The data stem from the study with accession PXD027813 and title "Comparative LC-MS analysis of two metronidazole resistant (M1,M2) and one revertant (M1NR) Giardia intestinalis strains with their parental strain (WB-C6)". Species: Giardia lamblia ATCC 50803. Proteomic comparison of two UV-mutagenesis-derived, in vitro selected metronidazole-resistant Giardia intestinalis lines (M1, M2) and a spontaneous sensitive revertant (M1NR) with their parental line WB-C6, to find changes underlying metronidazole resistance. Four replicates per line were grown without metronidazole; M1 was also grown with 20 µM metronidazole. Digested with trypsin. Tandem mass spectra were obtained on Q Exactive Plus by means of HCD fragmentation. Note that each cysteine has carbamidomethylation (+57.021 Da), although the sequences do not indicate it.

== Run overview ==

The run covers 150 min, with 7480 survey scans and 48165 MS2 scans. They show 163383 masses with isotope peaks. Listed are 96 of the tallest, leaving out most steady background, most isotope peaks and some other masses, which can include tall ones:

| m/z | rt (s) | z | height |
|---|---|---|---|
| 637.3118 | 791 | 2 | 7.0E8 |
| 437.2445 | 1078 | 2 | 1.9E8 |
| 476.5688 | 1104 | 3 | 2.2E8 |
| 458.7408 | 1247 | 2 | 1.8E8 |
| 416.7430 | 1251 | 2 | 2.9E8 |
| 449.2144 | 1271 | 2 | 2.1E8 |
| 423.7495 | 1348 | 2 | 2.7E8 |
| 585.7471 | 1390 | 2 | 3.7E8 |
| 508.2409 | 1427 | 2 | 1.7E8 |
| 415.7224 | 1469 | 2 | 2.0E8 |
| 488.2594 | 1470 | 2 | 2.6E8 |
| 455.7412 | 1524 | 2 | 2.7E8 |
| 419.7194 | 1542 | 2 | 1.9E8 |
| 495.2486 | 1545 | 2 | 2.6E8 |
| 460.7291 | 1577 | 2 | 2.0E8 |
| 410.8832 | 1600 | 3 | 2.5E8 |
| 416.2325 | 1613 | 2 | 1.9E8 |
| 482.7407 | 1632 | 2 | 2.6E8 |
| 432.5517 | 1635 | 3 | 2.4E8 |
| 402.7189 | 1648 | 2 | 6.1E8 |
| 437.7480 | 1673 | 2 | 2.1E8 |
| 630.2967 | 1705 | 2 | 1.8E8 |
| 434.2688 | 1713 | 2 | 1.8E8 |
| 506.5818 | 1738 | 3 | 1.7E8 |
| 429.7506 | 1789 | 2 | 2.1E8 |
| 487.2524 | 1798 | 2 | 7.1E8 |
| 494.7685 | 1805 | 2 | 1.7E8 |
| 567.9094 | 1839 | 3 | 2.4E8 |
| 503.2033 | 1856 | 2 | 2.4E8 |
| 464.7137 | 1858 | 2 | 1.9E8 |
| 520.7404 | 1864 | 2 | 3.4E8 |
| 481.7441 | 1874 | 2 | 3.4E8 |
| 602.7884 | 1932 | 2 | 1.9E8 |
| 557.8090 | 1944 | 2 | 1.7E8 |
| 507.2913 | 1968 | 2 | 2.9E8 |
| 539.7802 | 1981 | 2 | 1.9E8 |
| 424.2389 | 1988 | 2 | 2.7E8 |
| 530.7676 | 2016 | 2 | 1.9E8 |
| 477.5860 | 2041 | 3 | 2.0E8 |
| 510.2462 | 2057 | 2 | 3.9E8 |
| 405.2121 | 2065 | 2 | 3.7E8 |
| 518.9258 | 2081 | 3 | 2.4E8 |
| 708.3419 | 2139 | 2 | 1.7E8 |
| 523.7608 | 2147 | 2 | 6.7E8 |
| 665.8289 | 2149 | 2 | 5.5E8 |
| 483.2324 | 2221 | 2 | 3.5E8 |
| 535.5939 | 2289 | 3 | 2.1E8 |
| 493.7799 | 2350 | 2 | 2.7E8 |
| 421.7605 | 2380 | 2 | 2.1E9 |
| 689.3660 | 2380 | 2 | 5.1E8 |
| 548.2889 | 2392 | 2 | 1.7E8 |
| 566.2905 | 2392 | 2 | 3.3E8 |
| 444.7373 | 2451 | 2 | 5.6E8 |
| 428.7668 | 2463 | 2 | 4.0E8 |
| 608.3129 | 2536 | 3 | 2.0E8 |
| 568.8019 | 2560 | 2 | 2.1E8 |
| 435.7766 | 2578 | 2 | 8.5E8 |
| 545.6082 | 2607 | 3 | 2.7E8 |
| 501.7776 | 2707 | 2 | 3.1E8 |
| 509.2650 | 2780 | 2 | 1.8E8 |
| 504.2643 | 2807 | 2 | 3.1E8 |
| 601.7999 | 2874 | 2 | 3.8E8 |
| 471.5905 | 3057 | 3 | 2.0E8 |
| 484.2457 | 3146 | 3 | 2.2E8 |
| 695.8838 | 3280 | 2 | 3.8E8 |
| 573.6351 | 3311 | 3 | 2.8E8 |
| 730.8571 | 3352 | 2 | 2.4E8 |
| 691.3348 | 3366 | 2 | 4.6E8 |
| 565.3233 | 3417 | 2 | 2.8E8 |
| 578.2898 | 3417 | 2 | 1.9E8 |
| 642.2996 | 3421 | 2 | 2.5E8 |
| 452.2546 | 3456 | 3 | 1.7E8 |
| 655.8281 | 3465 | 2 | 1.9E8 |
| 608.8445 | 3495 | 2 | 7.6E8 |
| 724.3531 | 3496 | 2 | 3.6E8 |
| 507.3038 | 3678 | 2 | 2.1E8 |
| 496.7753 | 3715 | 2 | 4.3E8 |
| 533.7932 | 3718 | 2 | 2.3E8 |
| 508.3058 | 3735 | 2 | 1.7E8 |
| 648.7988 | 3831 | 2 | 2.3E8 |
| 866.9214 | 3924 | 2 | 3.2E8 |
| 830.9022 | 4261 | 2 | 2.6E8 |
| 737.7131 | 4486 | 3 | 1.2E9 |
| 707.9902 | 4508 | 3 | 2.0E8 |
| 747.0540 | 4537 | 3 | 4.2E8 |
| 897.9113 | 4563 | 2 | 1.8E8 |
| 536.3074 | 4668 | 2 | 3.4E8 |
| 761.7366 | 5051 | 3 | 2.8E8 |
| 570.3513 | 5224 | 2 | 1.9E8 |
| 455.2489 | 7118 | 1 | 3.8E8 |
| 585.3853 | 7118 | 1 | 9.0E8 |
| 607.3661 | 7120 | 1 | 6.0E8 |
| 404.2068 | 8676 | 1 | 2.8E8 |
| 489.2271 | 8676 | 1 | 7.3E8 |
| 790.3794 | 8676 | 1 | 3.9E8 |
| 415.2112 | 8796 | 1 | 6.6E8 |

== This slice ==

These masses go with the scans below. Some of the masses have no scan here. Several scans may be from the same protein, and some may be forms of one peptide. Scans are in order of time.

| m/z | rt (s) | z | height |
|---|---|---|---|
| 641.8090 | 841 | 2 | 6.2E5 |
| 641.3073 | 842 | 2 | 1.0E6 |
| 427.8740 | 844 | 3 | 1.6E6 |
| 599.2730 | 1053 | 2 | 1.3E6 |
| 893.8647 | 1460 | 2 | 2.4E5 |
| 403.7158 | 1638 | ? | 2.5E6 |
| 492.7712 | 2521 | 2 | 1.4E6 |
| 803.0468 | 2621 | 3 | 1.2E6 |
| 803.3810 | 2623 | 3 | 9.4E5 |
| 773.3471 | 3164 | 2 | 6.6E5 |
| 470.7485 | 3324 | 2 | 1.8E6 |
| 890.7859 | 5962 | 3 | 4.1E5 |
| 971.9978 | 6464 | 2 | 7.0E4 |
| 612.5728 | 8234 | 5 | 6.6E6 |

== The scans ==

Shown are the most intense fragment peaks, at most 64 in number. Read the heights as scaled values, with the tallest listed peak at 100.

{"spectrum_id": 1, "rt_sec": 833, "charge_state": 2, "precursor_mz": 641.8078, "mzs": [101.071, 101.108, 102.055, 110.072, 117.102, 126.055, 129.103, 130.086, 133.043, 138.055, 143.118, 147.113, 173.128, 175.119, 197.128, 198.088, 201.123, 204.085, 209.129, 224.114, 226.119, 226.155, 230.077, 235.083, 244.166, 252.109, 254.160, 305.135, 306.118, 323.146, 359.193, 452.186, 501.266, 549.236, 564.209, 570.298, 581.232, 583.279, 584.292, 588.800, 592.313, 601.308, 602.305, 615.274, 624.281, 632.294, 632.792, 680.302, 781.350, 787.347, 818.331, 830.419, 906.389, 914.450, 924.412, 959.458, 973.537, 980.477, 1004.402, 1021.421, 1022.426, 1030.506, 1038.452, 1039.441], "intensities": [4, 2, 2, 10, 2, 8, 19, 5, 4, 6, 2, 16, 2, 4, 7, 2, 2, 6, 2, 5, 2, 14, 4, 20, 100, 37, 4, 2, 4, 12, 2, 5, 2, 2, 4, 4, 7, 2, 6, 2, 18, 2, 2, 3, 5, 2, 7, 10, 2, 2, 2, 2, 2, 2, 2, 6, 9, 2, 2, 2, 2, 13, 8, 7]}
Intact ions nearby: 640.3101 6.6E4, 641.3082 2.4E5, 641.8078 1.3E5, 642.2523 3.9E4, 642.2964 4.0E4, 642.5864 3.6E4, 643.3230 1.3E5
Matched peaks:
244.166 y2
252.109 b2
235.083 b2-NH3
129.103 y1-H2O
147.113 y1
226.155 y2-H2O
1030.506 y10
323.146 b3
110.072 H immonium
680.302 b6
1038.452 b10
632.792 parent-NH3 2+
581.232 b5
584.292 y11 2+
959.458 y9
224.114 a2
452.186 b4
130.086 y1-NH3
306.118 b3-NH3
564.209 b5-NH3
101.108 K immonium
359.193 y3
781.350 b7
830.419 y8
102.055 E immonium
602.305 y6
201.123 int VT
1022.426 b10-NH3 isotope
501.266 y5
632.294 parent-H2O 2+
173.128 int VT-CO
906.389 b9-NH3
305.135 b3-H2O
1021.421 b10-NH3
Candidate: NHAEEVTAADPK with an M+1 precursor
Assignment confidence: very high, 99%
Protein: Phosphatase 1 regulatory subunit (GL50803_0011885, A8B2R0)

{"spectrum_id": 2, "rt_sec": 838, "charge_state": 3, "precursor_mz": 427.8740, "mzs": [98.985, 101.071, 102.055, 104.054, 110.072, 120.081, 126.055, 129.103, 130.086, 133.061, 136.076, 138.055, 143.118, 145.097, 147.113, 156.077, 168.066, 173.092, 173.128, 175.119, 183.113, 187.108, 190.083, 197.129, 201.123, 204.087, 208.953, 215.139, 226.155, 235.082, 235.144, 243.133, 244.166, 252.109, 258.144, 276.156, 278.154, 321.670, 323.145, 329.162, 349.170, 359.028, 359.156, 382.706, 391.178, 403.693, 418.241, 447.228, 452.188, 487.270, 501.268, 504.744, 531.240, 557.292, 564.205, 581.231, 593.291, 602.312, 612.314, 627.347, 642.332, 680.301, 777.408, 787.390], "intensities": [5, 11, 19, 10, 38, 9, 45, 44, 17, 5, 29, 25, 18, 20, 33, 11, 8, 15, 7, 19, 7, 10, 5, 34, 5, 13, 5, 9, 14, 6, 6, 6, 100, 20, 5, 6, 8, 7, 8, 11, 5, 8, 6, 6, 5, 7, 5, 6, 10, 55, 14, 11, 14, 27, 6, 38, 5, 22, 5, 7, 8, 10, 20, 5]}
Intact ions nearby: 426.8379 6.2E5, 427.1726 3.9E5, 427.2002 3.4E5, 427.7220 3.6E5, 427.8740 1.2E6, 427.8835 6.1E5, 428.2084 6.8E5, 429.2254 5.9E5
Matched peaks:
244.166 y2
129.103 y1-H2O
110.072 H immonium
581.231 b5
147.113 y1
602.312 y6
252.109 b2
102.055 E immonium
130.086 y1-NH3
501.268 y5
226.155 y2-H2O
452.188 b4
680.301 b6
323.145 b3
564.205 b5-NH3
235.082 b2-NH3
359.156 int TAAD
391.178 b7 2+
Candidate: NHAEEVTAADPK
Assignment confidence: very high, 99%
Protein: Phosphatase 1 regulatory subunit (GL50803_0011885, A8B2R0)

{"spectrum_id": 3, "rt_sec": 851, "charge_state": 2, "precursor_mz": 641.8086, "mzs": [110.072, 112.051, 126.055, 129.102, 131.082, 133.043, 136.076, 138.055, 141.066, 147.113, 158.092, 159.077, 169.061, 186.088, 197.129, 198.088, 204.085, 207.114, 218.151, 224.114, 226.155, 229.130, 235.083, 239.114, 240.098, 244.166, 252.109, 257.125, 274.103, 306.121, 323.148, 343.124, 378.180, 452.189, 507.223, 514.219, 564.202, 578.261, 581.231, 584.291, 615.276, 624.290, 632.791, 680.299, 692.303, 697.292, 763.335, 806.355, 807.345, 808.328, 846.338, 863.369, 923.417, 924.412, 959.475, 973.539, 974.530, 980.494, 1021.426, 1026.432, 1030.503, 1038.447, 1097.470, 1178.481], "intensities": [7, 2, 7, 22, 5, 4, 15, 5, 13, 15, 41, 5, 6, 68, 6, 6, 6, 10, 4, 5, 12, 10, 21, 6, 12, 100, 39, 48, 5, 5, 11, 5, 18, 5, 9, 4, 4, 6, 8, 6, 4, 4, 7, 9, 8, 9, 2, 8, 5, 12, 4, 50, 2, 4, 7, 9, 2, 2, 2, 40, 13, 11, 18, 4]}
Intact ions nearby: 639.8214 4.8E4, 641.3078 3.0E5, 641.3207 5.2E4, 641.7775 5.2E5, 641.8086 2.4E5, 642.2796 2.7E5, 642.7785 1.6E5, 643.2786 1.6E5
Matched peaks:
244.166 y2
252.109 b2
129.102 y1-H2O
235.083 b2-NH3
147.113 y1
1030.503 y10
226.155 y2-H2O
323.148 b3
1038.447 b10
680.299 b6
581.231 b5
110.072 H immonium
632.791 parent-NH3 2+
959.475 y9
584.291 y11 2+
452.189 b4
306.121 b3-NH3
224.114 a2
924.412 b9 isotope
564.202 b5-NH3
763.335 b7-H2O
1021.426 b10-NH3
923.417 b9
Candidate: NHAEEVTAADPK with an M+1 precursor
Assignment confidence: very high, 99%
Protein: Phosphatase 1 regulatory subunit (GL50803_0011885, A8B2R0)

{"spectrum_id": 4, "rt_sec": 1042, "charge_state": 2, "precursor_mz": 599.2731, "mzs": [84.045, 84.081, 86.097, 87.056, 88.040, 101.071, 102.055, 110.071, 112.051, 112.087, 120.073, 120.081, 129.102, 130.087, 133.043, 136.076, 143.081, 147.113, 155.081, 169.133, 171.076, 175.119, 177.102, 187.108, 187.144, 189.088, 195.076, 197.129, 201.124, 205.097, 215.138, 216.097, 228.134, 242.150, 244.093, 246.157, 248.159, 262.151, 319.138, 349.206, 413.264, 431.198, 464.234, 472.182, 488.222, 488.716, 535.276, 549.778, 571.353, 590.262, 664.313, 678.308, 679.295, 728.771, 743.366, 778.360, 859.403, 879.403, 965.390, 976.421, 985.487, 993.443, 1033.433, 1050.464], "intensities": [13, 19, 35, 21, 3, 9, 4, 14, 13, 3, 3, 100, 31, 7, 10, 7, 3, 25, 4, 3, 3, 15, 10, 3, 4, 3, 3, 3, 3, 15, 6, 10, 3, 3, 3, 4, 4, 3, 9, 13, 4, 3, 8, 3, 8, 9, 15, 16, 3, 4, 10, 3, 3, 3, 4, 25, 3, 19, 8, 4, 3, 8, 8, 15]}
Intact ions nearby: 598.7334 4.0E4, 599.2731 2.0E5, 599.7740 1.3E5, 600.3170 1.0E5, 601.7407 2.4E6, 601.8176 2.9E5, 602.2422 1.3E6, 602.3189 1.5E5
Matched peaks:
120.081 F immonium
129.102 y1-H2O
147.113 y1
778.360 y7
87.056 N immonium
84.081 K-NH3 immonium
879.403 y8
1050.464 y10
205.097 b2
535.276 y5
349.206 y3
84.045 E-H2O immonium
177.102 a2
664.313 y6
216.097 int NT
488.716 y9-NH3 2+
319.138 b3
993.443 y9
1033.433 b10-H2O
464.234 y4
488.222 y9-H2O 2+
130.087 y1-NH3
248.159 y2
102.055 E immonium
590.262 parent-H2O 2+
976.421 y9-NH3
88.040 D immonium
431.198 y8-H2O 2+
244.093 int NE
Candidate: FGNTNEADTTK
Assignment confidence: very high, 99%
Protein: CXC-rich protein (GL50803_0014225, A8B4A2)

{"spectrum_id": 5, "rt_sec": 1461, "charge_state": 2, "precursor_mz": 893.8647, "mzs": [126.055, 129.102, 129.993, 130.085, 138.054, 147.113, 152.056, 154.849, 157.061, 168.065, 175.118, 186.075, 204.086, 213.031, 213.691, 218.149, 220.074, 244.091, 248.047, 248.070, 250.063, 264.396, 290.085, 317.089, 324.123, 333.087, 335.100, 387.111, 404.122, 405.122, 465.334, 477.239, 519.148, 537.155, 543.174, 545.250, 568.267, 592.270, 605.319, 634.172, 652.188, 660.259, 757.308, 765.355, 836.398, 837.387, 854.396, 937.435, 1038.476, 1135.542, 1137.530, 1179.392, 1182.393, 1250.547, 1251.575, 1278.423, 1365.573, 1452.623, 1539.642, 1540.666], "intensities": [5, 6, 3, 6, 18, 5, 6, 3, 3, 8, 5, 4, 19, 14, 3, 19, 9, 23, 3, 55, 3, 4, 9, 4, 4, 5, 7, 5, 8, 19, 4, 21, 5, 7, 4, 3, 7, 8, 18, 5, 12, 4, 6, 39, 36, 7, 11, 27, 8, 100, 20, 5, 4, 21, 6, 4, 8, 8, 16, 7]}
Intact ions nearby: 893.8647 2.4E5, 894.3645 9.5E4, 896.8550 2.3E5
Matched peaks:
1135.542 y12
248.070 b2
765.355 y8
836.398 y9
937.435 y10
1250.547 y13
218.149 y2
405.122 int SSDD
605.319 y7
1539.642 y16
652.188 b6
220.074 a2
1365.573 y14
404.122 b4-H2O
1038.476 y11
1452.623 y15
335.100 b3
568.267 y12 2+
537.155 b5
129.102 y1-H2O
130.085 y1-NH3
147.113 y1
634.172 b6-H2O
519.148 b5-H2O
1278.423 b13-H2O
317.089 b3-H2O
1182.393 b11
Candidate: SCSSDDPTTACGGSSVAK
Assignment confidence: very high, 99%
Protein: CXC-rich protein (GL50803_0014225, A8B4A2)

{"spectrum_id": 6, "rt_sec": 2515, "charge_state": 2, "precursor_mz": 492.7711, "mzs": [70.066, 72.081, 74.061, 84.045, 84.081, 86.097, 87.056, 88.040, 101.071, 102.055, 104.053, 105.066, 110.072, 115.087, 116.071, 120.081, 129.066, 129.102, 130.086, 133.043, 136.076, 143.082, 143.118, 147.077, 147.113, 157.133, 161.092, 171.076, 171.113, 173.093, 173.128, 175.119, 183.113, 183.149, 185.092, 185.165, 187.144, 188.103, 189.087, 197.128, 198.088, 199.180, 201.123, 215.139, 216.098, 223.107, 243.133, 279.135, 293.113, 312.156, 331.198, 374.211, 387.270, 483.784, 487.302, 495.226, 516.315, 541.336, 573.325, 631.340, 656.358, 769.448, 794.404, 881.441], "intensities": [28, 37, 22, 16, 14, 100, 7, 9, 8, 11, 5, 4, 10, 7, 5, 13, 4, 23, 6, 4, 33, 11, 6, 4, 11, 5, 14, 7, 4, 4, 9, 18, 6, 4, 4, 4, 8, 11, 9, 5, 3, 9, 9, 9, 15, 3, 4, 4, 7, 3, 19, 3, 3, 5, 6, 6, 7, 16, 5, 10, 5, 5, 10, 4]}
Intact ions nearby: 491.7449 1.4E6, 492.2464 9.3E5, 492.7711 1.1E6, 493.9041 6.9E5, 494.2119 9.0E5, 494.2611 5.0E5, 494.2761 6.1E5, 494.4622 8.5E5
Matched peaks:
86.097 L/I immonium
70.066 P immonium
129.102 y1-H2O
74.061 T immonium
331.198 y3
541.336 y5
216.098 b2
84.081 K-NH3 immonium
147.113 y1
188.103 a2
88.040 D immonium
87.056 a1
130.086 y1-NH3
769.448 y7
656.358 y6
198.088 b2-H2O
312.156 b3-NH3
Candidate: NTLDPLPSK
Assignment confidence: very high, 99%
Protein: Phosphatase 1 regulatory subunit (GL50803_0011885, A8B2R0)
Likely interfering peptide: TSYDEIVR (2+), giving y1 175.119, b2 189.087, y3 387.270, y4 516.315, y5 631.340, y6 794.404, y7 881.441

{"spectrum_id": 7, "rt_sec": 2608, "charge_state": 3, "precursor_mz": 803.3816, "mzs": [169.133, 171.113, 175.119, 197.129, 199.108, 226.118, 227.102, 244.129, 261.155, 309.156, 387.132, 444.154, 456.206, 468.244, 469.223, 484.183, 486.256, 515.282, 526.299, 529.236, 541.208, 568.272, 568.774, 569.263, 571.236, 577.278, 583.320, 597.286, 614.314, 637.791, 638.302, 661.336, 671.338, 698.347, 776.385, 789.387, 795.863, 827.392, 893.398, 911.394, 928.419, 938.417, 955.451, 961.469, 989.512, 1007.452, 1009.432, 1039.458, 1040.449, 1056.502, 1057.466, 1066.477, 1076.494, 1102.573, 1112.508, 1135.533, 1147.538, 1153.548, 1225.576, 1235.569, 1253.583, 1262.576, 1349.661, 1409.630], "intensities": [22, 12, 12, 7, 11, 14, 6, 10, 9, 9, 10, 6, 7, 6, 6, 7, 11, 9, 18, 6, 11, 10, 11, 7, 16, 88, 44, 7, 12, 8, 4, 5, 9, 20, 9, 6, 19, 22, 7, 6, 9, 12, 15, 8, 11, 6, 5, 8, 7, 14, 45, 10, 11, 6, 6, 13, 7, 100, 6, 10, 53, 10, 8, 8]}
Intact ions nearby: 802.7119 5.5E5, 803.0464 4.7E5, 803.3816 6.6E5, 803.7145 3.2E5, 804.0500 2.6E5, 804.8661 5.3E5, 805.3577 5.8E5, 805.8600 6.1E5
Matched peaks:
1153.548 y11
577.278 y11 2+
1253.583 b11
1057.466 b9
583.320 y6
169.133 int PV-CO
827.392 y8
698.347 y7
526.299 y5
571.236 int PTQED
955.451 y9
226.118 b2-H2O
1056.502 y10
1135.533 y11-H2O
171.113 int PT-CO
938.417 y9-NH3
614.314 b5
199.108 int PT
568.774 y11-H2O 2+ isotope
486.256 b4
387.132 int PCE
1235.569 b11-H2O
568.272 y11-H2O 2+
244.129 b2
261.155 y2
928.419 b8
671.338 b6
1349.661 y13
1039.458 b9-H2O
456.206 b8-NH3 2+
484.183 int PCEP
597.286 b5-NH3
197.129 int PV
468.244 b4-H2O
911.394 b8-NH3
227.102 b2-NH3
469.223 b4-NH3
444.154 int GPCE
529.236 b9 2+
Candidate: DKLEQGPCEPVPTQEDGPPANK with an M+2 precursor
Assignment confidence: very high, 99%
Protein: Phosphatase 1 regulatory subunit (GL50803_0011885, A8B2R0)

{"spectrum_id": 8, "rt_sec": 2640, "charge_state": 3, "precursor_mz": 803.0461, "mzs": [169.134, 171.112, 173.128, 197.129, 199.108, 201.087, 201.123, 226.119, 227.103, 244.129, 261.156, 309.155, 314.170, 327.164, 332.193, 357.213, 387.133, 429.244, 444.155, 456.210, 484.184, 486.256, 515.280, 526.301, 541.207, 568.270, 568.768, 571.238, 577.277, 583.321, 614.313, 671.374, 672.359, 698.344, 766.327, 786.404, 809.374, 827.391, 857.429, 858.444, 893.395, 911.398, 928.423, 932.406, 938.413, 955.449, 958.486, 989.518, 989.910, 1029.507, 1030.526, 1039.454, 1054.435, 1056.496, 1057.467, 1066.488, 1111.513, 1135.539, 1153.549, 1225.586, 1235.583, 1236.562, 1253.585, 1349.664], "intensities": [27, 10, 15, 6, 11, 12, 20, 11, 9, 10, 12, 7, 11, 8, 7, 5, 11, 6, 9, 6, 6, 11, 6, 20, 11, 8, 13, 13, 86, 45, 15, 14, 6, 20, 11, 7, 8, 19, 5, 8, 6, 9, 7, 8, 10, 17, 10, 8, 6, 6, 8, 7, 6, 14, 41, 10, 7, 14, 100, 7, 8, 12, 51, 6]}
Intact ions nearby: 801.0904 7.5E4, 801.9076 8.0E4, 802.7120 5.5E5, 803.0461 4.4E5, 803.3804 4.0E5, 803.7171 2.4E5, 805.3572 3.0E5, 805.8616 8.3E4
Matched peaks:
1153.549 y11
577.277 y11 2+
1253.585 b11
583.321 y6
1057.467 b9
169.134 int PV-CO
526.301 y5
698.344 y7
827.391 y8
955.449 y9
614.313 b5
1056.496 y10
1135.539 y11-H2O
571.238 int PTQED
568.768 y11-NH3 2+
1236.562 b11-NH3
261.156 y2
199.108 int PT
486.256 b4
226.119 b2-H2O
387.133 int PCE
244.129 b2
938.413 y9-NH3
171.112 int PT-CO
227.103 b2-NH3
911.398 b8-NH3
444.155 int GPCE
327.164 b6-H2O 2+
1235.583 b11-H2O
932.406 b17-NH3 2+
809.374 y8-H2O
568.270 y11-H2O 2+
1039.454 b9-H2O
928.423 b8
1225.586 a11
332.193 y3
456.210 int PTQE
197.129 int PV
429.244 y4
1349.664 y13
484.184 int PCEP
357.213 b3
Candidate: DKLEQGPCEPVPTQEDGPPANK with an M+1 precursor
Assignment confidence: very high, 99%
Protein: Phosphatase 1 regulatory subunit (GL50803_0011885, A8B2R0)

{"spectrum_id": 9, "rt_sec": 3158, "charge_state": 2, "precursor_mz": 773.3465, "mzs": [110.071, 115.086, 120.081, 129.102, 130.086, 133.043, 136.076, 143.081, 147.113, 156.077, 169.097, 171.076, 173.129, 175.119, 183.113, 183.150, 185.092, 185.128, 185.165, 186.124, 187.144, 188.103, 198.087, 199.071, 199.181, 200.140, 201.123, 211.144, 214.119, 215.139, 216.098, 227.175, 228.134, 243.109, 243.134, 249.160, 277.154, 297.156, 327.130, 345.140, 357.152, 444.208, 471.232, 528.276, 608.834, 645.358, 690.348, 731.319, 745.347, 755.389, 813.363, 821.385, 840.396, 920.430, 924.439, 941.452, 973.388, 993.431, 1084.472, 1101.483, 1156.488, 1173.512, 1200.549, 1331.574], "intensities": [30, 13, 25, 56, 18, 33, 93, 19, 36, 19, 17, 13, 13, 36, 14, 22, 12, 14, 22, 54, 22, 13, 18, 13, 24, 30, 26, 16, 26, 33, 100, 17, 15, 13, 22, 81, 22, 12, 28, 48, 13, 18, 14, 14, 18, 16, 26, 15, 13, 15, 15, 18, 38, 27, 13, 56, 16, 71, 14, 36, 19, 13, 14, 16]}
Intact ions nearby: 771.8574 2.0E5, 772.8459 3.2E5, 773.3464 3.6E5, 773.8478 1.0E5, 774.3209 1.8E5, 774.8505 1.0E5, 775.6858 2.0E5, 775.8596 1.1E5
Matched peaks:
129.102 y1-H2O
186.124 a2
147.113 y1
133.043 C(cam) immonium
214.119 b2
120.081 F immonium
1156.488 y11-NH3
130.086 y1-NH3
973.388 y9
1331.574 y13
813.363 y8
1173.512 y11
Candidate: NVGTSLCSGFSCAGK with an M+1 precursor
Assignment confidence: moderate, 75%
Close rivals: other - very low, 25%
Protein: CXC-rich protein (GL50803_0014225, A8B4A2), if the peptide is right

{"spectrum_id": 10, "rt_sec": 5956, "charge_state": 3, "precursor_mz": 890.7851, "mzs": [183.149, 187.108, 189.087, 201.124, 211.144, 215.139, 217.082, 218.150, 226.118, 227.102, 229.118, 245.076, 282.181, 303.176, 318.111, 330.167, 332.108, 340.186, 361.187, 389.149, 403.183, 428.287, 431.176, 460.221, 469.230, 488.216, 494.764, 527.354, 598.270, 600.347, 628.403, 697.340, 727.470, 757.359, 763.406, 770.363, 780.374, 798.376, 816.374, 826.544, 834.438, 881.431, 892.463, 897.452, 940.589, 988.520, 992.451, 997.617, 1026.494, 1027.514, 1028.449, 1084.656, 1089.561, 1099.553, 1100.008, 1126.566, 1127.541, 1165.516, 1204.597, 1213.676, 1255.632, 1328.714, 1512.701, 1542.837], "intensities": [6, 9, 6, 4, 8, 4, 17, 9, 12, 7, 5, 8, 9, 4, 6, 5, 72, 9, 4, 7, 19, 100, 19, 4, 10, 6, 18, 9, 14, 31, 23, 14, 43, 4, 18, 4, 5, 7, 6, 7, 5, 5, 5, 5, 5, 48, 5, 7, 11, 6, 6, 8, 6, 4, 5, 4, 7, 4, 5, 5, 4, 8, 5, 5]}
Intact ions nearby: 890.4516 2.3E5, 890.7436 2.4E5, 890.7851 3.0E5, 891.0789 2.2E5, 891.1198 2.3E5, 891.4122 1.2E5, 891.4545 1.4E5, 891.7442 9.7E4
Matched peaks:
428.287 y4
332.108 b3
727.470 y7
628.403 y6
403.183 a4
431.176 b4
763.406 y15-NH3 2+
217.082 b2
697.340 int PELEEV
598.270 int PELEE
469.230 int PELE
282.181 int PLA
218.150 y2
340.186 int PEL
527.354 y5
245.076 int ED
211.144 int PL
1328.714 y13
997.617 y10
826.544 y8
227.102 int PE
183.149 int PL-CO
1028.449 b9
189.087 a2
1542.837 y15
940.589 y9
1213.676 y12
229.118 int EV
330.167 int EVT
201.124 y2-NH3
770.363 b7
215.139 int TL
Candidate: SEDVPELEEVTLDESGNVVTVPLAK with an M+1 precursor
Assignment confidence: very high, 99%
Protein: Phosphatase 1 regulatory subunit (GL50803_0011885, A8B2R0)

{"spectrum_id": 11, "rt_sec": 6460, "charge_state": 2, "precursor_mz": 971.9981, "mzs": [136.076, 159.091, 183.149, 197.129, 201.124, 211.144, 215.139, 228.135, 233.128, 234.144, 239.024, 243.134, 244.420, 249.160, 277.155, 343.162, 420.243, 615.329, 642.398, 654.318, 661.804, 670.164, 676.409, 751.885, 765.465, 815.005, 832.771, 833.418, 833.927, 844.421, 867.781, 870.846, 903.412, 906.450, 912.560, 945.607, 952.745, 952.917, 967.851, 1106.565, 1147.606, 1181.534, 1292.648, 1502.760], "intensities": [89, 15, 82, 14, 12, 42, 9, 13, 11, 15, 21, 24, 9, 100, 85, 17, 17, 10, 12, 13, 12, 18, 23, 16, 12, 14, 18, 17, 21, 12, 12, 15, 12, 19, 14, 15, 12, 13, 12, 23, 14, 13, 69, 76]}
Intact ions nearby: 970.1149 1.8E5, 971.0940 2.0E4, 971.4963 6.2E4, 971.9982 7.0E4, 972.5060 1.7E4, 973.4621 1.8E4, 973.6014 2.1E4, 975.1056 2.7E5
Matched peaks:
249.160 a2
136.076 Y immonium
277.155 b2
183.149 int PI-CO
1502.760 y13
1292.648 y11
211.144 int PI
243.134 int LE
1106.565 y10
833.927 y14 2+ isotope
906.450 y8
420.243 y4
833.418 y14 2+
751.885 y13 2+
159.091 W immonium
234.144 y2
201.124 int SL
215.139 int LE-CO
Candidate: YLYPIWSLEEVESVSK with an M+1 precursor
Assignment confidence: high, 90%
Protein: Phosphatase 1 regulatory subunit (GL50803_0011885, A8B2R0)

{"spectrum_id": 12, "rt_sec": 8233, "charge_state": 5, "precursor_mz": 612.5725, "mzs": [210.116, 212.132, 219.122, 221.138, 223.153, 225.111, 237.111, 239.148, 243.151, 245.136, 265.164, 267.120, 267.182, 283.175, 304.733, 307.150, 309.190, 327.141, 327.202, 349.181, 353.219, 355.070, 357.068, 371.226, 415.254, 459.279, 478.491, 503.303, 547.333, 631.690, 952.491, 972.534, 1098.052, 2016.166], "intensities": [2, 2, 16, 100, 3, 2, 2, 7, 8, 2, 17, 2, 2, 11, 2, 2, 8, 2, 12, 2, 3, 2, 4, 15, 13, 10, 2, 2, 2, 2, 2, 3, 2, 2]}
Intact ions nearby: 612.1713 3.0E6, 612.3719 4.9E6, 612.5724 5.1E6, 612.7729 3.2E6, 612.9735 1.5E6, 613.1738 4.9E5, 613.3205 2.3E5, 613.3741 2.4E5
Matched peaks: nothing assigned
Candidate: none found

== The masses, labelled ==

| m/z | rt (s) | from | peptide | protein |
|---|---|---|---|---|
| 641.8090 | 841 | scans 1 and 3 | NHAEEVTAADPK with an M+1 precursor | Phosphatase 1 regulatory subunit (A8B2R0) |
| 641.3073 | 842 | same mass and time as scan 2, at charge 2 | NHAEEVTAADPK | Phosphatase 1 regulatory subunit (A8B2R0) |
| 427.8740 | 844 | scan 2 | NHAEEVTAADPK | Phosphatase 1 regulatory subunit (A8B2R0) |
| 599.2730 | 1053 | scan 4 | FGNTNEADTTK | CXC-rich protein (A8B4A2) |
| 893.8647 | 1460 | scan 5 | SCSSDDPTTACGGSSVAK | CXC-rich protein (A8B4A2) |
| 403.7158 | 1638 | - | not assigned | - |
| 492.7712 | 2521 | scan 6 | NTLDPLPSK | Phosphatase 1 regulatory subunit (A8B2R0) |
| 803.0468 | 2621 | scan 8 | DKLEQGPCEPVPTQEDGPPANK with an M+1 precursor | Phosphatase 1 regulatory subunit (A8B2R0) |
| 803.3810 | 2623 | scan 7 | DKLEQGPCEPVPTQEDGPPANK with an M+2 precursor | Phosphatase 1 regulatory subunit (A8B2R0) |
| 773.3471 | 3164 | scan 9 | NVGTSLCSGFSCAGK with an M+1 precursor (uncertain) | CXC-rich protein (A8B4A2), if the peptide is right |
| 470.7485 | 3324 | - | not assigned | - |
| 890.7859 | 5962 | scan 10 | SEDVPELEEVTLDESGNVVTVPLAK with an M+1 precursor | Phosphatase 1 regulatory subunit (A8B2R0) |
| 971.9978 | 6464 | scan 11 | YLYPIWSLEEVESVSK with an M+1 precursor | Phosphatase 1 regulatory subunit (A8B2R0) |
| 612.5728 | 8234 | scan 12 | not assigned | - |

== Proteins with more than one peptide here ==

- Scans 1, 2, 3, 6, 7, 8, 10 and 11: 5 peptides of Phosphatase 1 regulatory subunit (GL50803_0011885, A8B2R0). These scans cover residues 305-332, 355-379, 414-422 and 442-463 of its 477 residues.
- Scans 4 and 5: 2 peptides of CXC-rich protein (GL50803_0014225, A8B4A2). These scans cover residues 627-637 and 785-802 of its 1805 residues. Scan 9 may belong here too.